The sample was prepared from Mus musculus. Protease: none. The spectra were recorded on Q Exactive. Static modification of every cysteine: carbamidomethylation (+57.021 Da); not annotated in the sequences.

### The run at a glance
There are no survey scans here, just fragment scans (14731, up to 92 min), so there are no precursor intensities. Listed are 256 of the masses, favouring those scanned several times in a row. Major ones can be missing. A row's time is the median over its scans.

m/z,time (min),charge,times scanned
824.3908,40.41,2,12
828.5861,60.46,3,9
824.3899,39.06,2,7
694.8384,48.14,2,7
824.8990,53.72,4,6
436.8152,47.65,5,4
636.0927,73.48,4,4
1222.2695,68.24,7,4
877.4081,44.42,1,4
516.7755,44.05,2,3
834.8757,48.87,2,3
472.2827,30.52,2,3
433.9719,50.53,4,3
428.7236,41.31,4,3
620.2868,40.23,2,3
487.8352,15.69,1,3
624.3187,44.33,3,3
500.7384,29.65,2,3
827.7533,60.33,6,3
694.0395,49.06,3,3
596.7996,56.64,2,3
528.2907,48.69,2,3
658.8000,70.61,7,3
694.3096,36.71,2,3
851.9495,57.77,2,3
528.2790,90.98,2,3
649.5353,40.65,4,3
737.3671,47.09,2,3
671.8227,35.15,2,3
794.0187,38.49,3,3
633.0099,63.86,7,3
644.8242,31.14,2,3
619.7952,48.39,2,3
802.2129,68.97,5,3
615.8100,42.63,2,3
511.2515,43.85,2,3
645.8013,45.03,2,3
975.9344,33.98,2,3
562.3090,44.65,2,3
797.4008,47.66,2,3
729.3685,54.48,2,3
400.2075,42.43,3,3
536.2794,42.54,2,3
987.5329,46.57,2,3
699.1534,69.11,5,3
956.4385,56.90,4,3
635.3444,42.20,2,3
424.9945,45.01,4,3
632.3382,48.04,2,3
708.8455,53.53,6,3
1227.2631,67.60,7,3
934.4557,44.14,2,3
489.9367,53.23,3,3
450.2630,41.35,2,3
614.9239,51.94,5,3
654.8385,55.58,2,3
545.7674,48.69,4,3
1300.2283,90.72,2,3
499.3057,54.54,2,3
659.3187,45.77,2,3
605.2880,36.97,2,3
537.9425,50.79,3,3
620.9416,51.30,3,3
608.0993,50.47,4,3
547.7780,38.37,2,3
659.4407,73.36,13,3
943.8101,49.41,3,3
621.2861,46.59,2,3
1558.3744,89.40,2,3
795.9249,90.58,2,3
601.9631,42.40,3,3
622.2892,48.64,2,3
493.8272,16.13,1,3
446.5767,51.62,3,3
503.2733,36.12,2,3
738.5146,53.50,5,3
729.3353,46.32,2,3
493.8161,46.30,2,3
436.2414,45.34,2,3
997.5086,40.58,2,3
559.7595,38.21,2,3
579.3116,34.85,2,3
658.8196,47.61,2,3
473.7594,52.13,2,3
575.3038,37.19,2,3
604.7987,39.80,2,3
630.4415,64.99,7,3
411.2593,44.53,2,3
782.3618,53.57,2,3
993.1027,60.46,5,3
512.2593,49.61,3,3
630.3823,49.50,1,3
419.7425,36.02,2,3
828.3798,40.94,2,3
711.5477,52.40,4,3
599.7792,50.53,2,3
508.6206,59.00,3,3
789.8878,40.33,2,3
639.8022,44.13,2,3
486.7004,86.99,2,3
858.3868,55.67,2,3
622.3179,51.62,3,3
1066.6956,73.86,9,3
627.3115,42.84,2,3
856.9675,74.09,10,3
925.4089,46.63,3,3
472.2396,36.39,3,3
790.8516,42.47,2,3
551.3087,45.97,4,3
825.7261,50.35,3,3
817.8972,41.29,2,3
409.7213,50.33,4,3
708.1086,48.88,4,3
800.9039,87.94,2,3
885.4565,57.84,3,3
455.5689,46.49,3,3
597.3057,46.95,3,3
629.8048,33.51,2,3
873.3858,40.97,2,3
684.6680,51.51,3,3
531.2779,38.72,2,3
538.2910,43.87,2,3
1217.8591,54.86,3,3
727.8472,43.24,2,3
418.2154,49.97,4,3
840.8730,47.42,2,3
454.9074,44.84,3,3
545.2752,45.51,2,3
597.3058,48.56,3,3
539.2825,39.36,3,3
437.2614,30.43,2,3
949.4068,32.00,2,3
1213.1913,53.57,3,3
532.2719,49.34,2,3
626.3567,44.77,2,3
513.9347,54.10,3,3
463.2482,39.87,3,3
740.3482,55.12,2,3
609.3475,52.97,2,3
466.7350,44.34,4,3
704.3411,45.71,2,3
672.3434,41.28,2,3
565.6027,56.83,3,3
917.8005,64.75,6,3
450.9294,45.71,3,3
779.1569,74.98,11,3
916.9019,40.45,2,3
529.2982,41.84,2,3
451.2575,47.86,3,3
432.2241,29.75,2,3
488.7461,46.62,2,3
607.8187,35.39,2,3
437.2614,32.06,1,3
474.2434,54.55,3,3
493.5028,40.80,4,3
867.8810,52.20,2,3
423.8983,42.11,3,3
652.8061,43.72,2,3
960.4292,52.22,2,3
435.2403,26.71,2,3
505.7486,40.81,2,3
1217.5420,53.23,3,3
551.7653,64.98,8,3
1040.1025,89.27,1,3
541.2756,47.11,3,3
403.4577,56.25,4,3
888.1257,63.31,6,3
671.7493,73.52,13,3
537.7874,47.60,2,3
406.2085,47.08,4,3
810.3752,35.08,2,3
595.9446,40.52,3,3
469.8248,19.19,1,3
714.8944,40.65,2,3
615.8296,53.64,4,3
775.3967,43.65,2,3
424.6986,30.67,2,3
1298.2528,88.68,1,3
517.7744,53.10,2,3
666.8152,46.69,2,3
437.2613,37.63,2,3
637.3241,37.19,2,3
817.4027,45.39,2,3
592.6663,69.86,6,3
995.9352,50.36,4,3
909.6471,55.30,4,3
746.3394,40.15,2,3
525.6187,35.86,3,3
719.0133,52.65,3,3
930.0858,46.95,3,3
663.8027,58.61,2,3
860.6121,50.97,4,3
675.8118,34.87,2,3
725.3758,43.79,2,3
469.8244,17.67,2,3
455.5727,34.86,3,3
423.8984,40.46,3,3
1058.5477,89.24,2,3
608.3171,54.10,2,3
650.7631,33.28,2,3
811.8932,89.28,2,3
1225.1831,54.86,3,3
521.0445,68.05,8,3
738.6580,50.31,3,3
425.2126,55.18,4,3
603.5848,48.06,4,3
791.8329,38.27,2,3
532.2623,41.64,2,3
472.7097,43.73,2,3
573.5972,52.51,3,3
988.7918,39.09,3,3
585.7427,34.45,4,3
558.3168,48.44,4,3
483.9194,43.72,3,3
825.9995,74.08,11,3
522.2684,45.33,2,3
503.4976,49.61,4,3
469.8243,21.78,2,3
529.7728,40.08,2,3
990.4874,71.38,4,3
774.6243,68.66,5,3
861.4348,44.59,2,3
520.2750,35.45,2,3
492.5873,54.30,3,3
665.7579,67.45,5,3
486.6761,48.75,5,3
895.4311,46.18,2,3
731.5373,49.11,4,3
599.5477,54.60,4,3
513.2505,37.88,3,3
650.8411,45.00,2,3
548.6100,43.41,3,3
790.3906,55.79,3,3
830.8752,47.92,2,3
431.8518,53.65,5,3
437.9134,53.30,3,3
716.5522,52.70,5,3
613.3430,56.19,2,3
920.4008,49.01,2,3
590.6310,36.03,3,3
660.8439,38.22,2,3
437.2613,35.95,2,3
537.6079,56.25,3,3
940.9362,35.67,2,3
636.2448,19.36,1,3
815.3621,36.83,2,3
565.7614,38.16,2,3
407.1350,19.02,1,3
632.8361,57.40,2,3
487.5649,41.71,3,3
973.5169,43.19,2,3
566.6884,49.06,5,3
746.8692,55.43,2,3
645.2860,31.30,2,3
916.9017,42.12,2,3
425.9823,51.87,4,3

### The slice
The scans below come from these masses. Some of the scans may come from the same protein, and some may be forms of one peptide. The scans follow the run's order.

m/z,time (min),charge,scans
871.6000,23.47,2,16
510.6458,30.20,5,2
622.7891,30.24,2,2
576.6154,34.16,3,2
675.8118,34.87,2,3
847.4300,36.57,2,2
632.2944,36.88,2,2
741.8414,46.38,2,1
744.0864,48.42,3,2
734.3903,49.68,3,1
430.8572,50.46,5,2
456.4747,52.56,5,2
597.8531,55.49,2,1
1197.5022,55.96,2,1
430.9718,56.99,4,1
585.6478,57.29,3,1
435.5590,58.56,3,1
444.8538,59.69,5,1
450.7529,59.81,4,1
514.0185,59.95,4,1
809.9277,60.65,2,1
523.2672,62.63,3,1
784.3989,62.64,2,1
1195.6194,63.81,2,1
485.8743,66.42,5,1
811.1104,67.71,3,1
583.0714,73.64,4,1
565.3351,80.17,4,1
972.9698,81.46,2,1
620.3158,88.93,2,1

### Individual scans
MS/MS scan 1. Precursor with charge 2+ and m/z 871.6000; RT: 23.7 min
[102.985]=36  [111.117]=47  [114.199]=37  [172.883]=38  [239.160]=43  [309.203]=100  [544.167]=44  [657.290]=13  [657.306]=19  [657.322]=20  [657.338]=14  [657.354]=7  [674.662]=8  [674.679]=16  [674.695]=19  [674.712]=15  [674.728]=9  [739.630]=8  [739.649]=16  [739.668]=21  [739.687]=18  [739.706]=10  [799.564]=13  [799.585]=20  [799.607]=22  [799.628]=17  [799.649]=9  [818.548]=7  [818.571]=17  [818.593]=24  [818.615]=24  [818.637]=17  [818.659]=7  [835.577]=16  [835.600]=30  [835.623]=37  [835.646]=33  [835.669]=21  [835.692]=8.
Ranked matches:
* LLLLRLLGPRLLRPV (confidence 60%)
Peak annotations:
b7-NH3	818.59
b7	835.62

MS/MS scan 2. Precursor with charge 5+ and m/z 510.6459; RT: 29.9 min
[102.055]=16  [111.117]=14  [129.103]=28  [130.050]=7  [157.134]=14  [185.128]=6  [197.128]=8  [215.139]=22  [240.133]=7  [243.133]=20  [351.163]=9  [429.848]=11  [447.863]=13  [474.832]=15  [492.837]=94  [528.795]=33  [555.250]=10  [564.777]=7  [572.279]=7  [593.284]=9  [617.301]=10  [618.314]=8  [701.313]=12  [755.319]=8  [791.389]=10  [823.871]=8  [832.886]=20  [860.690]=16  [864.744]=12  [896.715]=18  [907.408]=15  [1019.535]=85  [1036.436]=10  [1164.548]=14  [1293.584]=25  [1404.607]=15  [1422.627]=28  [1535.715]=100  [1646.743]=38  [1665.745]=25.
Ranked matches:
* KGGQSNEALELEEKESSDEERGK (confidence 99%)
Peak annotations:
imm(E)	102.06
y1-H2O	129.10
AL-CO internal	157.13
AL internal	185.13
LE-CO internal	215.14
LE internal	243.13
b7^2	351.16
b6-NH3	555.25
b6	572.28
y15^3	593.28
y5	618.31
b7	701.31
b8-NH3	755.32
y14-H2O^2	823.87
y14^2	832.89
y8	907.41
y9	1036.44
y10	1164.55
y11	1293.58
y12-H2O	1404.61
y12	1422.63
y13	1535.72
y14-H2O	1646.74

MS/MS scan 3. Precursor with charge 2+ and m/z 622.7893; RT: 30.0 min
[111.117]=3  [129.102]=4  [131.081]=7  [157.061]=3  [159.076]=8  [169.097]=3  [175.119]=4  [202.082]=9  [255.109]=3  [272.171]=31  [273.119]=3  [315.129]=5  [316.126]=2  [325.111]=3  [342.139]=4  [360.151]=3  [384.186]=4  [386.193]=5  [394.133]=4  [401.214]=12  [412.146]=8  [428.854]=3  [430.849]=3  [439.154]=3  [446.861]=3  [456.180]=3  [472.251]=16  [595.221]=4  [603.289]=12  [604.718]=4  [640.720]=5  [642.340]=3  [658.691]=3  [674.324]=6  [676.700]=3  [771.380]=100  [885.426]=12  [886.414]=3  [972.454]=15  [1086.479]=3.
Ranked matches:
* SANSNPAMAPRE (confidence 99%)
Peak annotations:
a2	131.08
b2	159.08
PA internal	169.10
NS internal	202.08
b3-H2O	255.11
b3	273.12
NSN internal	316.13
b4-H2O	342.14
b4	360.15
y3-NH3	384.19
y7^2	386.19
y3	401.21
b5-H2O	456.18
y4	472.25
y5	603.29
y6	674.32
y7	771.38
y8	885.43
y9	972.45

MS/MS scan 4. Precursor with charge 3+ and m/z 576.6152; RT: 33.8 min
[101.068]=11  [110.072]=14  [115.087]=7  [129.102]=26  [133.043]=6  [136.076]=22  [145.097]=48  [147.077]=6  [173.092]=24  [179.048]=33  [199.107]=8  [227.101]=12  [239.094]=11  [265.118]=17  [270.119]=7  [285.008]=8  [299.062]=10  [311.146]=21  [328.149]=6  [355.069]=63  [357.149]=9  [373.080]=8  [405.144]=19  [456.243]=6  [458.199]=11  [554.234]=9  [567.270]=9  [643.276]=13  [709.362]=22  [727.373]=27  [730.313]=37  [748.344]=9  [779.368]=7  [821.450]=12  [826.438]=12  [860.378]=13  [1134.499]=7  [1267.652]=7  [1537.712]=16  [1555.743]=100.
Ranked matches:
* TAPSRPTSTVSGQTSNH (confidence 90%)
Peak annotations:
imm(H)	110.07
a2	145.10
b2	173.09
y2	270.12
y3	357.15
y4	458.20
y6	643.28
y7	730.31
y15-H2O	1537.71
y15	1555.74

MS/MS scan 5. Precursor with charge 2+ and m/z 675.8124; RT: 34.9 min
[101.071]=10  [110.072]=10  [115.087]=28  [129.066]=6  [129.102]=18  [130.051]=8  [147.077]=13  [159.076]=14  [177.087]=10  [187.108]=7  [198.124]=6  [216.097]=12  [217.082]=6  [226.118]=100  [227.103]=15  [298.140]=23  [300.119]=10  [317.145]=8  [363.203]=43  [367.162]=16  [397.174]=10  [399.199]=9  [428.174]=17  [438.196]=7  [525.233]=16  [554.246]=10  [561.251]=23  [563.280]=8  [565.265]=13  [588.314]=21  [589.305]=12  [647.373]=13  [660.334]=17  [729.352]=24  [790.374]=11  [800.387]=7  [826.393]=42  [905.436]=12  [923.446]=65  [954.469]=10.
Ranked matches:
* SDPQPPPAPEASAS (confidence 90%)
Peak annotations:
imm(Q)	101.07
y2-H2O	159.08
y2	177.09
APE internal	298.14
b3	300.12
y4-H2O	317.15
PPPA internal	363.20
b4	428.17
DPQP internal	438.20
b5	525.23
y6	561.25
PPAPEA internal	563.28
PQPPPA internal	588.31
b8	790.37
y9	826.39
y10-H2O	905.44
y10	923.45

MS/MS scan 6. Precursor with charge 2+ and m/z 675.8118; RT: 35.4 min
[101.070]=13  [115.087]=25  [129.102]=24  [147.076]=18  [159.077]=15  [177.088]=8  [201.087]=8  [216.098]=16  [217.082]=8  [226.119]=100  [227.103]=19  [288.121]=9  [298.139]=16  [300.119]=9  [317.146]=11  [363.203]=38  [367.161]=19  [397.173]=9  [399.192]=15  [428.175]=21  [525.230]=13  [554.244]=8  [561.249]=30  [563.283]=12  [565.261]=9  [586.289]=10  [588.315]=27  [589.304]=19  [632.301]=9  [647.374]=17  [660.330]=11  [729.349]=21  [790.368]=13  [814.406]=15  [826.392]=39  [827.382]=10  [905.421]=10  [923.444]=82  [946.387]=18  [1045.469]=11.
The same precursor as scan 5. Shared peaks include that scan's b3, b4, b5, b8, y2, y6, y9 and y10.
Ranked matches:
* SDPQPPPAPEASAS (confidence 99%)
Peak annotations:
imm(Q)	101.07
y2-H2O	159.08
y2	177.09
EAS internal	288.12
APE internal	298.14
b3	300.12
y4-H2O	317.15
PPPA internal	363.20
b4	428.18
b5	525.23
y6	561.25
PPAPEA internal	563.28
PQPPPA internal	588.32
y7	632.30
y8	729.35
b8	790.37
y9	826.39
y10-H2O	905.42
y10	923.44

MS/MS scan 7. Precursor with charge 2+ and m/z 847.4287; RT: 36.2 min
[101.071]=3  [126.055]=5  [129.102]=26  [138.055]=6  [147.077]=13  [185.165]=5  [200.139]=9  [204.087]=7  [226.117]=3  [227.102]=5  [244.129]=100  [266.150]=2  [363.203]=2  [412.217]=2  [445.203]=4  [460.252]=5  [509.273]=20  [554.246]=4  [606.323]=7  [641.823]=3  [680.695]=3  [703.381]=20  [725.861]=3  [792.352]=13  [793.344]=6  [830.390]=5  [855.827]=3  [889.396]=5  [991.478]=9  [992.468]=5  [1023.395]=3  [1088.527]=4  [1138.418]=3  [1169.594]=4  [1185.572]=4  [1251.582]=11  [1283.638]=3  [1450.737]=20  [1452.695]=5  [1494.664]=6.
Ranked matches:
* AKPPPGGEQEPPPPAPQ (confidence 90%)
Peak annotations:
imm(Q)	101.07
y1	147.08
b2	200.14
y2-H2O	226.12
y2-NH3	227.10
y2	244.13
PPA internal	266.15
PPPA internal	363.20
y4	412.22
PPPPA internal	460.25
y5	509.27
y6	606.32
b13^2	641.82
y7	703.38
b15^2	725.86
b10	991.48
b11	1088.53
b12	1185.57
b15	1450.74

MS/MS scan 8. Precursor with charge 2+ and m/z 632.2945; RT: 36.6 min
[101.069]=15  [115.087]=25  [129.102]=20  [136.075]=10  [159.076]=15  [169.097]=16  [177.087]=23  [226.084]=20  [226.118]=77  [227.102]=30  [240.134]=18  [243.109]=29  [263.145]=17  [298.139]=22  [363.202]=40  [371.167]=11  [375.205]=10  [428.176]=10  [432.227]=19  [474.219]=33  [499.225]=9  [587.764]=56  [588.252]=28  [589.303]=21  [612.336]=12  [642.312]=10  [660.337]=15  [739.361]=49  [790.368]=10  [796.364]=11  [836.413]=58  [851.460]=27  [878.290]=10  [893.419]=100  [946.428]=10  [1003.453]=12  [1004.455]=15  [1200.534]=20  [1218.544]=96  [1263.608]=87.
Compared with scan 6, the neutral mass is about 87.03 Da lighter. Shared peaks include that scan's b4 and b8. Shifted by that mass: scan 6's y6 to 474.22 (y5 here), y8 to 642.31 (y7 here), y9 to 739.36 (y8 here), y10 to 836.41 (y9 here).
Ranked matches:
* SDPQPPPAPEASA (confidence 90%)
Peak annotations:
y2-H2O	159.08
y2	177.09
b4	428.18
y5	474.22
y7	642.31
y8	739.36
b8	790.37
y9	836.41
Likely co-fragmented peptide: NQQPSNYGPMK (2+, m/z 632.29): b2 243.11, b3 371.17, y3 375.21, y4 432.23, y7 796.36, y8 893.42

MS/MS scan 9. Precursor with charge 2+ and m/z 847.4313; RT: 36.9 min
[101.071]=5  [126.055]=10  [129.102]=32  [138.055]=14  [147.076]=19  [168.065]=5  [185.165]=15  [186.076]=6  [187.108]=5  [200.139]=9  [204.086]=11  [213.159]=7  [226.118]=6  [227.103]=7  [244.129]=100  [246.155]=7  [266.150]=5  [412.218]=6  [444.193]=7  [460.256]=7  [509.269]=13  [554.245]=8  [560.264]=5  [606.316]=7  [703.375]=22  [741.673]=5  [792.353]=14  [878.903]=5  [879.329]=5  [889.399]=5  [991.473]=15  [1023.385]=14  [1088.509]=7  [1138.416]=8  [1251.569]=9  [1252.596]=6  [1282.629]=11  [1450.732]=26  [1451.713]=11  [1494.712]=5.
The same precursor as scan 7. The peaks in common include scan 7's b10, b15, y1, y2, y4, y5, y6 and y7.
Ranked matches:
* AKPPPGGEQEPPPPAPQ (confidence 90%)
Peak annotations:
imm(Q)	101.07
y1	147.08
b2	200.14
y2-H2O	226.12
y2-NH3	227.10
y2	244.13
PPA internal	266.15
y4	412.22
PPPPA internal	460.26
y5	509.27
y6	606.32
y7	703.38
b10	991.47
b13	1282.63
b15	1450.73
y15	1494.71

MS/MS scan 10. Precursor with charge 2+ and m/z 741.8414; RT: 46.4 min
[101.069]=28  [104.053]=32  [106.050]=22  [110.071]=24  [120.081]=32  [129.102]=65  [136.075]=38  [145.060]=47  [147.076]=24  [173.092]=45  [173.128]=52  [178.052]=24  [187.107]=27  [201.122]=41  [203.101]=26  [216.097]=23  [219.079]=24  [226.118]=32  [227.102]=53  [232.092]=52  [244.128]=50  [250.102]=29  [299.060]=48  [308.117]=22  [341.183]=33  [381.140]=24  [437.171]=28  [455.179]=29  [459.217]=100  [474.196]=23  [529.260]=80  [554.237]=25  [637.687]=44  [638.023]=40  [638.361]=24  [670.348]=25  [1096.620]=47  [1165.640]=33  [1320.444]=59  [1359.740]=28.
Ranked matches:
* SLSSSSQGPALSMSGS (confidence 90%)
Peak annotations:
imm(M)	104.05
y1	106.05
y2-H2O	145.06
a2	173.13
b2	201.12
y3-H2O	232.09
y3	250.10
y4	381.14

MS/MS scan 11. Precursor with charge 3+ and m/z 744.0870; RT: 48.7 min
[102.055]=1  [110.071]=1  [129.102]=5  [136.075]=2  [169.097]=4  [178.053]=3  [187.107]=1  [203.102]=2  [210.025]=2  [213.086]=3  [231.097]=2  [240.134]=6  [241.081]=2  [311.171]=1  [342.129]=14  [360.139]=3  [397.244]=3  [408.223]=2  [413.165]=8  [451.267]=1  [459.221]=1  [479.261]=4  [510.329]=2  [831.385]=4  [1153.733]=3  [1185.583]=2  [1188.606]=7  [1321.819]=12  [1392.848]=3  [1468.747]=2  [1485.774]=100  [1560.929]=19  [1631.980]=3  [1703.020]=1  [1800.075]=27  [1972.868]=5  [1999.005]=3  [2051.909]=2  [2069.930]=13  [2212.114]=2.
Ranked matches:
* (ac)-SETAPAAPAAPAPVEKTPVKKK (confidence 90%)
Peak annotations:
a1	102.06
y1-H2O	129.10
a2	231.10
APA internal	240.13
b2-H2O	241.08
APAA internal	311.17
b3-H2O	342.13
b3	360.14
PAAPA internal	408.22
b4-H2O	413.17
PAAPAA internal	479.26
y10	1153.73
y12	1321.82
y13	1392.85
y15	1560.93
y16	1631.98
y17	1703.02
y18	1800.08

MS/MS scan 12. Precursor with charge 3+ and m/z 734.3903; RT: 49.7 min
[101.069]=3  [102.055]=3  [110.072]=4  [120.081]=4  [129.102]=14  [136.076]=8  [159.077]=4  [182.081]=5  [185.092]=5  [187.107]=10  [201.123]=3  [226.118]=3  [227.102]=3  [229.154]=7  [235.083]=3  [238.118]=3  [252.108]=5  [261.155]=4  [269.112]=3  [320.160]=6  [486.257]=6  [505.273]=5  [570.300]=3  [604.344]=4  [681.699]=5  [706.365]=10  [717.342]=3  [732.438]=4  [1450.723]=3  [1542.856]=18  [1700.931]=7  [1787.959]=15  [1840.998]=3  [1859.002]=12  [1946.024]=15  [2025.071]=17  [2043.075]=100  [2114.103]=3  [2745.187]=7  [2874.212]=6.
Ranked matches:
* SAPSASGTPNKETAGLKVGVSSR (confidence 90%)
Peak annotations:
imm(E)	102.06
b2	159.08
PS internal	185.09
VS internal	187.11
b3-H2O	238.12
y5	505.27
y6	604.34
y21^3	681.70
y7	732.44
y15	1542.86
y17	1700.93
y18	1787.96
y19-H2O	1841.00
y19	1859.00
y20	1946.02
y21-H2O	2025.07
y21	2043.08
y22	2114.10

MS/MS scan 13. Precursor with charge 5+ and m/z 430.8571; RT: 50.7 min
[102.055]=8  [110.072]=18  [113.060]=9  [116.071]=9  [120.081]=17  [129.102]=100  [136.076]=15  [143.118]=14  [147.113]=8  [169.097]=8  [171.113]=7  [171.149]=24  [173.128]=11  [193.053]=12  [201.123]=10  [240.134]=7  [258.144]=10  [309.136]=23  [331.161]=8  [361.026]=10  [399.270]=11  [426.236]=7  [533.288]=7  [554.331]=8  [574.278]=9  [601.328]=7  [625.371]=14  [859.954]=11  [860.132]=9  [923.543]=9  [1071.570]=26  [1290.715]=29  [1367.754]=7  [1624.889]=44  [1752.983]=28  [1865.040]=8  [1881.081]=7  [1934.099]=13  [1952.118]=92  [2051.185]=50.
Ranked matches:
* VVAKKPAEKKPTTEEKKPAA (confidence 90%)
Peak annotations:
imm(E)	102.06
VA-CO internal	143.12
PA internal	169.10
VA internal	171.11
a2	171.15
y3-H2O	240.13
y3	258.14
KPAE internal	426.24
PAEKK internal	554.33
y6-H2O	625.37
y10	1071.57
y15	1624.89
y16	1752.98
y17	1881.08
y18-H2O	1934.10
y18	1952.12
y19	2051.19

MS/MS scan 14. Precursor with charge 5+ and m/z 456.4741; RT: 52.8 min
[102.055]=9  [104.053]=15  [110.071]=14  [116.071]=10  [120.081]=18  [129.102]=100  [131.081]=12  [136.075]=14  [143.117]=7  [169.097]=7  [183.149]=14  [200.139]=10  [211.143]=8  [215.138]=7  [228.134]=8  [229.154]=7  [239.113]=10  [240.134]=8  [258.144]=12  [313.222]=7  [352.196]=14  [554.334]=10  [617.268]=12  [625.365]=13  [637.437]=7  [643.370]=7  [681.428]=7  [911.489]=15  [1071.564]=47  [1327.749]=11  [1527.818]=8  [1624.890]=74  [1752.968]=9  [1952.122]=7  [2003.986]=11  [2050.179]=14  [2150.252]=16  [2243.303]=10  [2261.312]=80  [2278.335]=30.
Compared with scan 13, this peptide measures about 128.09 Da heavier. Shared peaks include that scan's y3, y10, y15, y16 and y18.
Ranked matches:
* KVVAKKPAEKKPTTEEKKPAA (confidence 90%)
Peak annotations:
imm(E)	102.06
b2-NH3	211.14
y3-H2O	240.13
y3	258.14
y6-H2O	625.37
b6-NH3	637.44
y6	643.37
y10	1071.56
y12	1327.75
y14	1527.82
y15	1624.89
y16	1752.97
y18	1952.12
y20	2150.25
p	2278.34

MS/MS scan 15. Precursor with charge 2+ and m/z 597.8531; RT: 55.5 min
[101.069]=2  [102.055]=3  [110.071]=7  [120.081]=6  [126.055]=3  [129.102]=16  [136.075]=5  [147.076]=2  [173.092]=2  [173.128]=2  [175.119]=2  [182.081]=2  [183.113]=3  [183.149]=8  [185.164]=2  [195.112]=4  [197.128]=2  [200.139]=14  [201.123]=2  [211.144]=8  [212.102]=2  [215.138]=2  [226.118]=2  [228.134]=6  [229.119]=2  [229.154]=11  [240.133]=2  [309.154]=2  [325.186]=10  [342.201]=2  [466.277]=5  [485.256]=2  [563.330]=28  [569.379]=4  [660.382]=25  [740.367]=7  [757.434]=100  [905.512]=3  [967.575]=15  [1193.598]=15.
Ranked matches:
* NLPLPPPPPPR (confidence 99%)
Peak annotations:
y1	175.12
LP-CO internal	183.15
PP internal	195.11
a2	200.14
LP internal	211.14
b2	228.13
b3	325.19
y4	466.28
y5	563.33
y6	660.38
y7	757.43
y9	967.58

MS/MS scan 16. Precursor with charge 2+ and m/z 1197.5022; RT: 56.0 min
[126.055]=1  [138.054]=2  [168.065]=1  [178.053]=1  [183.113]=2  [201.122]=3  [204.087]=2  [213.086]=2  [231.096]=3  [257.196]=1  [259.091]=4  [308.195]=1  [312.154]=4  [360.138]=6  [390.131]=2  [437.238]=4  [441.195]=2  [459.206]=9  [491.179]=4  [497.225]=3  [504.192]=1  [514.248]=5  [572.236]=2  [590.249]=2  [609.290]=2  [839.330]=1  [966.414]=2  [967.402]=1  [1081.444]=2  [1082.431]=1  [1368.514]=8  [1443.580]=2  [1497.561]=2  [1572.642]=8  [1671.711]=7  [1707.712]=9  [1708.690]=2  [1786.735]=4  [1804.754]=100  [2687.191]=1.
Ranked matches:
* VTEEMPPLEGDDDTSRMEEVD (confidence 90%)
Peak annotations:
b2-H2O	183.11
b2	201.12
TE-H2O internal	213.09
TE internal	231.10
EE internal	259.09
PPL internal	308.20
b3-H2O	312.15
TEE internal	360.14
EEM internal	390.13
PPLE internal	437.24
b4-H2O	441.20
b4	459.21
TEEM internal	491.18
b5-H2O	572.24
b5	590.25
PPLEGD internal	609.29
y8	966.41
y9	1081.44
y12	1368.51
y13	1497.56
y15	1707.71
y16-H2O	1786.74
y16	1804.75

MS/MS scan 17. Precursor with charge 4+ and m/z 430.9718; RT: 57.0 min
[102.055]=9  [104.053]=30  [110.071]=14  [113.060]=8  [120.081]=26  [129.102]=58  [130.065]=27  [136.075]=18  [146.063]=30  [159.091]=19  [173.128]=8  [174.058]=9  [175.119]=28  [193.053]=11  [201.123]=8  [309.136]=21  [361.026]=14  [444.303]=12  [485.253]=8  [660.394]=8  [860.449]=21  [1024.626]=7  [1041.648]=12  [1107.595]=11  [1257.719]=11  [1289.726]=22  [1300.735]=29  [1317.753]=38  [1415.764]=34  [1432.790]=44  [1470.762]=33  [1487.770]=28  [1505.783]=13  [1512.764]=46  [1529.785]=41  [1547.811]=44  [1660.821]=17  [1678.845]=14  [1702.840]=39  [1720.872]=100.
Ranked matches:
* (ac)-MDDFERRRELRR (confidence 99%)
Peak annotations:
imm(E)	102.06
imm(M)	104.05
imm(F)	120.08
a1	146.06
b1	174.06
y1	175.12
y3	444.30
y7-NH3	1024.63
y7	1041.65
y9-NH3	1300.74
y9	1317.75
y10-NH3	1415.76
y10	1432.79
y11	1547.81
p	1720.87

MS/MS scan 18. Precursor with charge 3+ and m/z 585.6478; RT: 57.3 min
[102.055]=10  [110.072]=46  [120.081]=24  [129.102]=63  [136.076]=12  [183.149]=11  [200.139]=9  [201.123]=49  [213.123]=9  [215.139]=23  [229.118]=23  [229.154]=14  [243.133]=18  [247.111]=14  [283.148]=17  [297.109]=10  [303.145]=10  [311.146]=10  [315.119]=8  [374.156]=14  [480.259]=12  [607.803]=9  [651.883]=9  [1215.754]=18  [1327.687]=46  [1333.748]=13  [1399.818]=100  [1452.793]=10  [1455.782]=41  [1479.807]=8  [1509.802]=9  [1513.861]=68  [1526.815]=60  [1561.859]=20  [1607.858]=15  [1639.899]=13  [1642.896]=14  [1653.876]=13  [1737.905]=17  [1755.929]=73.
Ranked matches:
* DLAKLNQVARQQSHF (confidence 90%)
Peak annotations:
imm(H)	110.07
imm(F)	120.08
a2	201.12
b2	229.12
y2	303.15
y10^2	607.80
y11	1327.69
b13	1452.79
y12	1455.78
y13-NH3	1509.80
y13	1526.82
y14	1639.90

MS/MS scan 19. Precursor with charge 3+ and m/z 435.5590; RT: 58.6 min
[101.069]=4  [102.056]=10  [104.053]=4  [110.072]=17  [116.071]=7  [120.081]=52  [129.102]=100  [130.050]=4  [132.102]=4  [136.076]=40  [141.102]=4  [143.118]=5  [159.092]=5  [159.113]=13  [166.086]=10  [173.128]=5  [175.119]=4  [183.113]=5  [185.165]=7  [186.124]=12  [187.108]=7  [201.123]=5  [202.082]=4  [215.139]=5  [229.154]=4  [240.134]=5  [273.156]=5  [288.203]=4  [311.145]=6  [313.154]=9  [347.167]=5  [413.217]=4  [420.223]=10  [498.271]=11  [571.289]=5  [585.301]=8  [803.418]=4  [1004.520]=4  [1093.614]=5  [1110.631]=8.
Ranked matches:
* NSVKQYSGKFF (confidence 99%)
Peak annotations:
imm(F)	120.08
imm(Y)	136.08
y1	166.09
b2	202.08
a3	273.16
y2	313.15
KQY internal	420.22
y4	498.27
y5	585.30
y8	1004.52

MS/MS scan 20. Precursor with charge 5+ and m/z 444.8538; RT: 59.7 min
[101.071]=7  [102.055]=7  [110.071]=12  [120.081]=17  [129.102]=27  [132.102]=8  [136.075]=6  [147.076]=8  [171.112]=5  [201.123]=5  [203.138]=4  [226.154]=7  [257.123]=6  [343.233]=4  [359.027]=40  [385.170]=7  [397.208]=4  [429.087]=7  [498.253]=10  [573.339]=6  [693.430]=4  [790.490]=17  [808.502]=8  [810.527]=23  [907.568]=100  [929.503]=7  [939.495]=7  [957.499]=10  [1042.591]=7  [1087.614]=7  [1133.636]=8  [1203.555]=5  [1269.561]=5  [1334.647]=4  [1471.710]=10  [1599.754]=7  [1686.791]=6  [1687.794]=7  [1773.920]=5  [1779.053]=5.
Ranked matches:
* TPGEIPKFSLQDPPNKKPKV (confidence 90%)
Peak annotations:
imm(Q)	101.07
imm(E)	102.06
imm(F)	120.08
a2	171.11
SL internal	201.12
PK internal	226.15
y3	343.23
b4	385.17
PGEI internal	397.21
b5	498.25
PKFSL internal	573.34
y8	907.57
a9	929.50
b9	957.50
y10-NH3	1133.64

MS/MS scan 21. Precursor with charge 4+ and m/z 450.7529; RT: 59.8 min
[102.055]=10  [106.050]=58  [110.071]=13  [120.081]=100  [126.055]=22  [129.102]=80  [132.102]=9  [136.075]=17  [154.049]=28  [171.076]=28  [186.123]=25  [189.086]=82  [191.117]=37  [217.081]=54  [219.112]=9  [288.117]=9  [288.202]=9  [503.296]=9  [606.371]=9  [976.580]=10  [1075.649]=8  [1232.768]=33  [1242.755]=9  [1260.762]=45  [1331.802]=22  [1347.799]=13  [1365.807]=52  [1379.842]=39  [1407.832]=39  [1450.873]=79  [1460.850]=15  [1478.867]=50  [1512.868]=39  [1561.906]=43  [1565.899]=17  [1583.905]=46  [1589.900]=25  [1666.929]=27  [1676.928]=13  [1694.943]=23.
Ranked matches:
* SEAFGKVKEKLKTTFS (confidence 90%)
Peak annotations:
imm(E)	102.06
y1	106.05
imm(F)	120.08
GK internal	186.12
a2	189.09
AF-CO internal	191.12
b2	217.08
AF internal	219.11
b3	288.12
y12-H2O	1347.80
y12	1365.81
y13	1512.87
y14-H2O	1565.90
y14	1583.91
b15-H2O	1676.93
b15	1694.94

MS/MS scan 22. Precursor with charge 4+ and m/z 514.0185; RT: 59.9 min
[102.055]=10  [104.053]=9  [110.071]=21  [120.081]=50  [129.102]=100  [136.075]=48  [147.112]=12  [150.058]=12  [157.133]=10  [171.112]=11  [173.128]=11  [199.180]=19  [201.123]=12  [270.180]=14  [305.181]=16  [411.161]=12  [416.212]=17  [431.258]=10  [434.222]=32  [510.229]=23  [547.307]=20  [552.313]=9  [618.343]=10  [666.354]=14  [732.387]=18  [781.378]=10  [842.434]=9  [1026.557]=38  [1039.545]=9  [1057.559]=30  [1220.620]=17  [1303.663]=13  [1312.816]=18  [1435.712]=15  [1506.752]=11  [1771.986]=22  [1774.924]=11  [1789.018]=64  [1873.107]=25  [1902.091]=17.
Ranked matches:
* SKIDSRLEQYTNAIEGTK (confidence 90%)
Peak annotations:
imm(E)	102.06
y1-H2O	129.10
imm(Y)	136.08
y1	147.11
y3	305.18
y4-H2O	416.21
y4	434.22
y5	547.31
y6	618.34
y7	732.39
b9-H2O	1039.55
b9	1057.56
b10	1220.62
b11-H2O	1303.66
b12	1435.71
b13	1506.75
Likely co-fragmented peptide: HSDAVFTDNYTRL (3+, m/z 513.58): b4 411.16, b5 510.23, y4 552.31, y5 666.35, y6 781.38

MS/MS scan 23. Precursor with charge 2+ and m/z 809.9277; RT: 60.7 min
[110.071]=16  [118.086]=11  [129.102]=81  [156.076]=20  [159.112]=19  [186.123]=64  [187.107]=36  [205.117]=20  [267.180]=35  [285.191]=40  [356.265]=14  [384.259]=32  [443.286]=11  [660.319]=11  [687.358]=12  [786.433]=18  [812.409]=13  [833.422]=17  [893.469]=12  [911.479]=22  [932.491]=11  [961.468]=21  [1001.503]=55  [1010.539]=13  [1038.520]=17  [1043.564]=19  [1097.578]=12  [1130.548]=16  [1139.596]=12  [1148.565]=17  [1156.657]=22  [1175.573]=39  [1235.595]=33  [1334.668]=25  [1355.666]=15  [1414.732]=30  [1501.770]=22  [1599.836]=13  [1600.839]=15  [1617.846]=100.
Ranked matches:
* GKVVSSEVKEIEESV (confidence 99%)
Peak annotations:
y1	118.09
b2	186.12
y2-H2O	187.11
y2	205.12
b3-H2O	267.18
b3	285.19
a4	356.27
b4	384.26
b7	687.36
b8	786.43
y7	833.42
y8	932.49
b10	1043.56
y10-H2O	1130.55
y10	1148.57
b11	1156.66
y11	1235.60
y12	1334.67
b13	1414.73
b14	1501.77

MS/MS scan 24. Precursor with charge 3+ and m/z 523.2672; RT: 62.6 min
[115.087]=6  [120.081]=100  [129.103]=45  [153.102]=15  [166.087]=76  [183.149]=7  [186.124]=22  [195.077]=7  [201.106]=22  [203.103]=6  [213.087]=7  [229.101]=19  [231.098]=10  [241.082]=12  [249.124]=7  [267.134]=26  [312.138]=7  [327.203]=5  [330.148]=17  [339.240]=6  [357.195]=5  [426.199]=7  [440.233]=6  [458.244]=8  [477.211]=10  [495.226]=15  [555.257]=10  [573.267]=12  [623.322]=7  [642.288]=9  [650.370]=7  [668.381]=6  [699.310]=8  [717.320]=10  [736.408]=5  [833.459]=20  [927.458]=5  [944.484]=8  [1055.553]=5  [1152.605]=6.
Ranked matches:
* EEGKFSGPLKPMTF (confidence 90%)
Peak annotations:
imm(F)	120.08
y1	166.09
GK internal	186.12
PM-CO internal	201.11
PM internal	229.10
a2	231.10
b2-H2O	241.08
y2-H2O	249.12
y2	267.13
PMT-H2O internal	312.14
PMT internal	330.15
PLK internal	339.24
KPM internal	357.20
b4-H2O	426.20
KPMT internal	458.24
y4	495.23
b5-H2O	573.27
y5	623.32
PLKPMT internal	668.38
b7-H2O	717.32
y6	736.41
y7	833.46
b9-H2O	927.46
b10-H2O	1055.55
b11-H2O	1152.61

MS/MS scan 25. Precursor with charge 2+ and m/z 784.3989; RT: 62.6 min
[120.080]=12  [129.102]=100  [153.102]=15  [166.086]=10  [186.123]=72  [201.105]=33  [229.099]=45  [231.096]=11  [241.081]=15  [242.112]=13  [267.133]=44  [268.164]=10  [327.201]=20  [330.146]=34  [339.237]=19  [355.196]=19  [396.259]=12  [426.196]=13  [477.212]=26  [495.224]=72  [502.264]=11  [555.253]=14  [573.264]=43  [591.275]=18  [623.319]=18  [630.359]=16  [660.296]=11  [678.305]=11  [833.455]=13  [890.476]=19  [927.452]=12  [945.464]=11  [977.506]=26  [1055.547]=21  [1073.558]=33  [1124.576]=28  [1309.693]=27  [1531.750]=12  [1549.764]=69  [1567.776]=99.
The same neutral mass as scan 24, in a different charge state and at about the same time. The peaks in common include that scan's y1, y2, y4, y5 and y7.
Ranked matches:
* EEGKFSGPLKPMTF (confidence 99%)
Peak annotations:
imm(F)	120.08
y1	166.09
GK internal	186.12
PM-CO internal	201.11
PM internal	229.10
a2	231.10
b2-H2O	241.08
SGP internal	242.11
y2	267.13
GPL internal	268.16
PMT internal	330.15
PLK internal	339.24
SGPL internal	355.20
GPLK internal	396.26
b4-H2O	426.20
y4-H2O	477.21
y4	495.22
b5-H2O	573.26
b5	591.28
y5	623.32
b6-H2O	660.30
b6	678.31
y7	833.46
y8	890.48
b9-H2O	927.45
b9	945.46
y9	977.51
b10-H2O	1055.55
b10	1073.56
y10	1124.58
y12	1309.69
p	1567.78

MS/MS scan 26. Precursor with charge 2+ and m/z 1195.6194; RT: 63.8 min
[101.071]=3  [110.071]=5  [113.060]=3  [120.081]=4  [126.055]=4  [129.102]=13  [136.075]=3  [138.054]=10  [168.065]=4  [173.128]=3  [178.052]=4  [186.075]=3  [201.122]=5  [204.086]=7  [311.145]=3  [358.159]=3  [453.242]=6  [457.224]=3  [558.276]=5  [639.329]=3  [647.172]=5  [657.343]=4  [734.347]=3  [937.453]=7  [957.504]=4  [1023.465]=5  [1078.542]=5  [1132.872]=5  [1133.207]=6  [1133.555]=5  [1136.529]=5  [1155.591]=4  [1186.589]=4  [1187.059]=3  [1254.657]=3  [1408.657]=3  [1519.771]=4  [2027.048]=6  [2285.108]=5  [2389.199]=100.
Ranked matches:
* TVVEEVVDGKVVSSEVKEIEES (confidence 90%)
Peak annotations:
a2	173.13
b2	201.12
b5	558.28
b6-H2O	639.33
b6	657.34
y6	734.35
b18^2	957.50
y10	1136.53
y14	1519.77

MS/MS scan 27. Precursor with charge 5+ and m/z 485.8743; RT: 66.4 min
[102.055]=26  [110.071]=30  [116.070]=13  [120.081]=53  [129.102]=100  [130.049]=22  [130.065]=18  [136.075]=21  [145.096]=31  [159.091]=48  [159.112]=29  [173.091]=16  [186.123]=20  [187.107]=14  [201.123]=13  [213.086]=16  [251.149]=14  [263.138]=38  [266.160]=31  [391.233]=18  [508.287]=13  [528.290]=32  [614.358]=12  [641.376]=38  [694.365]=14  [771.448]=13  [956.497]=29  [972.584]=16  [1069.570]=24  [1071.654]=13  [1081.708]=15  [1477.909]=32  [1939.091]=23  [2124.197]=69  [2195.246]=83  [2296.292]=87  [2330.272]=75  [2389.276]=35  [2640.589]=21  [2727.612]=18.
Ranked matches:
* (ac)-STAGKVIKCKAAVLWELHKPF (confidence 99%)
Peak annotations:
a1	102.06
imm(H)	110.07
imm(F)	120.08
b1	130.05
TA-CO internal	145.10
imm(W)	159.09
TA internal	173.09
GK internal	186.12
b2-H2O	213.09
LH internal	251.15
y2	263.14
HK internal	266.16
y3	391.23
ELHK internal	508.29
y4	528.29
y5	641.38
y7	956.50
y8	1069.57
y16	1939.09
y18	2124.20
y19	2195.25
y20	2296.29

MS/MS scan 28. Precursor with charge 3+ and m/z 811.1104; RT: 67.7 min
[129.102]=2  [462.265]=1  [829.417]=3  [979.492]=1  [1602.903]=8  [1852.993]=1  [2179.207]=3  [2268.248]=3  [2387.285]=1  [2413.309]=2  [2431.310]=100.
Ranked matches:
* (ac)-ASPLRFDGRVVLVTGAGGGLGRAY (confidence 60%)
Peak annotations:
b7	829.42
y11	979.49
y17	1602.90
b19	1852.99
b22	2179.21
p	2431.31

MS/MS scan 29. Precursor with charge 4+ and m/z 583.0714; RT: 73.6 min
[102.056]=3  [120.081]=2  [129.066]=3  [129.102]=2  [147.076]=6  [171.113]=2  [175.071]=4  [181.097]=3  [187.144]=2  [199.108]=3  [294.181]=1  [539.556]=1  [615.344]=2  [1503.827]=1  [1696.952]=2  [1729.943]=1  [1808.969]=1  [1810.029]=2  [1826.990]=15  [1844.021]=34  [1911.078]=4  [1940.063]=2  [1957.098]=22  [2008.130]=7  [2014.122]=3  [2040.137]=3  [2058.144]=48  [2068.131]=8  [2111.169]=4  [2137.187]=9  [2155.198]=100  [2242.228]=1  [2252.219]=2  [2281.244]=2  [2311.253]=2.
Ranked matches:
* SSPTIPSRLYSLLFRRTSTF (confidence 90%)
Peak annotations:
imm(F)	120.08
a2	147.08
PT-CO internal	171.11
b2	175.07
PT-H2O internal	181.10
PT internal	199.11
y18^4	539.56
y15^3	615.34
y12	1503.83
y14-NH3	1729.94
y15-NH3	1826.99
y15	1844.02
y16-NH3	1940.06
y16	1957.10
y17-H2O	2040.14
y17	2058.14
y18-H2O	2137.19
y18	2155.20
y19	2242.23

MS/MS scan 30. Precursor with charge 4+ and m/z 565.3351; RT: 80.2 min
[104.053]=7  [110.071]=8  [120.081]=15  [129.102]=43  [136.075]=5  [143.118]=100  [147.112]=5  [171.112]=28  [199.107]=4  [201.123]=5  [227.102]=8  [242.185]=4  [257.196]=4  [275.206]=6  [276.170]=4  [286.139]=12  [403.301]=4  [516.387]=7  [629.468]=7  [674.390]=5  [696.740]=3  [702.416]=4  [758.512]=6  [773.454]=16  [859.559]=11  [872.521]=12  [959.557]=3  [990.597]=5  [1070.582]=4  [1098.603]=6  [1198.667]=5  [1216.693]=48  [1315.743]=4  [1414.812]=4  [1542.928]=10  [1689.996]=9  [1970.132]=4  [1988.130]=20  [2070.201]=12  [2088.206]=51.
Ranked matches:
* GIVADLFKVVPEMTEILKKK (confidence 99%)
Peak annotations:
imm(M)	104.05
imm(F)	120.08
y1-H2O	129.10
a2	143.12
y1	147.11
b2	171.11
PE-CO internal	199.11
PE internal	227.10
a3	242.19
y2-H2O	257.20
y2	275.21
FK internal	276.17
VAD internal	286.14
y3	403.30
y4	516.39
y5	629.47
y18^3	696.74
y6	758.51
y7	859.56
y16^2	959.56
y8	990.60
y10	1216.69
y13	1542.93
y14	1690.00
y18-H2O	2070.20
y18	2088.21

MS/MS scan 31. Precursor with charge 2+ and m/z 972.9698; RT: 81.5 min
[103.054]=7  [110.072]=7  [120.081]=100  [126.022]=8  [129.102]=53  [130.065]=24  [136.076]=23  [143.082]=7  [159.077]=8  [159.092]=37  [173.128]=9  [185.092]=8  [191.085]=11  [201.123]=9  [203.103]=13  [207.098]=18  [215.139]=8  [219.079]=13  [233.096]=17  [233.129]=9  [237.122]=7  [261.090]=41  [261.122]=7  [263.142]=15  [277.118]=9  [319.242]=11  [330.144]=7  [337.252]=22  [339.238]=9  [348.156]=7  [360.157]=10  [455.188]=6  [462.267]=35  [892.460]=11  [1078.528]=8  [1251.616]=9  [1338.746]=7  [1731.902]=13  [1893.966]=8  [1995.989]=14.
Ranked matches:
* EMVPLKYFENWSASMI (confidence 90%)
Peak annotations:
imm(F)	120.08
imm(Y)	136.08
imm(W)	159.09
a2	233.10
b2	261.09
y2	263.14
PLK internal	339.24
b3	360.16
b10	1251.62

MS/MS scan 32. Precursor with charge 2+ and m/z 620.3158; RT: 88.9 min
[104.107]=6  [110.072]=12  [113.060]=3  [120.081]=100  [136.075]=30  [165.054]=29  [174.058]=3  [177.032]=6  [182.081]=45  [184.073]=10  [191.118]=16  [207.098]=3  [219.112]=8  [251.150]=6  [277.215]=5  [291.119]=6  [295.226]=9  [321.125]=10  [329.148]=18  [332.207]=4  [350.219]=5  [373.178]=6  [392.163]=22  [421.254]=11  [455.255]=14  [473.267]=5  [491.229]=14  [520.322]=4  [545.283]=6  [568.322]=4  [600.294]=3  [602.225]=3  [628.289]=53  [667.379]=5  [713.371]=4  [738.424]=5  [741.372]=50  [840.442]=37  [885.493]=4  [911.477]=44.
Ranked matches:
* (ac)-MFAVHLVAFY (confidence 99%)
Peak annotations:
imm(H)	110.07
imm(F)	120.08
imm(Y)	136.08
b1	174.06
y1	182.08
FA-CO internal	191.12
FA internal	219.11
HL internal	251.15
b2	321.13
y2	329.15
VHL internal	350.22
b3	392.16
AVHL internal	421.25
b4	491.23
a5	600.29
b5	628.29
b6	741.37
b7	840.44
b8	911.48

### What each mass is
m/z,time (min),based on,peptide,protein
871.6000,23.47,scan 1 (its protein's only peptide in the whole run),LLLLRLLGPRLLRPV (uncertain),"Slc39a5, if the peptide is right (rests on one peptide)"
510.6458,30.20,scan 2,KGGQSNEALELEEKESSDEERGK,Smim24
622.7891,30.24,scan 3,SANSNPAMAPRE,Sst
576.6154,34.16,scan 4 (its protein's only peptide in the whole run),TAPSRPTSTVSGQTSNH,Map7 (rests on one peptide)
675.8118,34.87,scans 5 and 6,SDPQPPPAPEASAS,Vat1
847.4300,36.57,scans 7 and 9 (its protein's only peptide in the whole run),AKPPPGGEQEPPPPAPQ,Psmd3 (rests on one peptide)
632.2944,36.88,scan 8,SDPQPPPAPEASA,Vat1
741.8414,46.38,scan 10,SLSSSSQGPALSMSGS,Krt20 (or a close relative)
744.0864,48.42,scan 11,(ac)-SETAPAAPAAPAPVEKTPVKKK,H1-3
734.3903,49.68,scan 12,SAPSASGTPNKETAGLKVGVSSR,Cald1
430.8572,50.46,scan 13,VVAKKPAEKKPTTEEKKPAA,Rpl4
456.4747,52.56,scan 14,KVVAKKPAEKKPTTEEKKPAA,Rpl4
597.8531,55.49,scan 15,NLPLPPPPPPR,Hnrnpk
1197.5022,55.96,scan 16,VTEEMPPLEGDDDTSRMEEVD,Hsp90aa1
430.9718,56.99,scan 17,(ac)-MDDFERRRELRR,Cald1
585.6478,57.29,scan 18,DLAKLNQVARQQSHF,Pcbp1
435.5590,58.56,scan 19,NSVKQYSGKFF,Hnrnpk
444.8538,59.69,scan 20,TPGEIPKFSLQDPPNKKPKV,Ugdh
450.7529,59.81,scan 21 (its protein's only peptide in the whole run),SEAFGKVKEKLKTTFS,Apoc1 (rests on one peptide)
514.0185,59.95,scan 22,SKIDSRLEQYTNAIEGTK,Cald1
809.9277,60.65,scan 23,GKVVSSEVKEIEESV,Krt20 (or a close relative)
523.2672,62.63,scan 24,EEGKFSGPLKPMTF,Cdh17
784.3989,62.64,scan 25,EEGKFSGPLKPMTF,Cdh17
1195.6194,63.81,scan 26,TVVEEVVDGKVVSSEVKEIEES,Krt20 (or a close relative)
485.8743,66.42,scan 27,(ac)-STAGKVIKCKAAVLWELHKPF,Adh1
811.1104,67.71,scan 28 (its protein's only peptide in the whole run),(ac)-ASPLRFDGRVVLVTGAGGGLGRAY (uncertain),"Hsd17b4, if the peptide is right (rests on one peptide)"
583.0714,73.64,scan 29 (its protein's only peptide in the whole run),SSPTIPSRLYSLLFRRTSTF,Uqcr10 (rests on one peptide)
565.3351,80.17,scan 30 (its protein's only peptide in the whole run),GIVADLFKVVPEMTEILKKK,Etfa (rests on one peptide)
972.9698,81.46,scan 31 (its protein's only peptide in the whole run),EMVPLKYFENWSASMI,Mtco2 (rests on one peptide)
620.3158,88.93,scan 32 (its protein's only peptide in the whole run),(ac)-MFAVHLVAFY,Hkdc1 (rests on one peptide)

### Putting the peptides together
- Scans 5, 6 and 8: 2 peptides of Synaptic vesicle membrane protein VAT-1 homolog (Vat1, Q62465). These scans cover residues 42-55 of its 406 residues.
- Scans 10, 23 and 26: 3 peptides of Keratin, type I cytoskeletal 20 (Krt20, Q9D312). These scans cover residues 11-26 and 409-431 of its 431 residues.
- Scans 12, 17 and 22: 3 peptides of Caldesmon 1 (Cald1, E9QA15). These scans cover residues 1-12, 648-665 and 698-720 of its 768 residues.
- Scans 13 and 14: 2 peptides of Large ribosomal subunit protein uL4 (Rpl4, Q9D8E6). These scans cover residues 399-419 of its 419 residues.
- Scans 15 and 19: 2 peptides of Heterogeneous nuclear ribonucleoprotein K (Hnrnpk, P61979). These scans cover residues 306-316 and 453-463 of its 463 residues.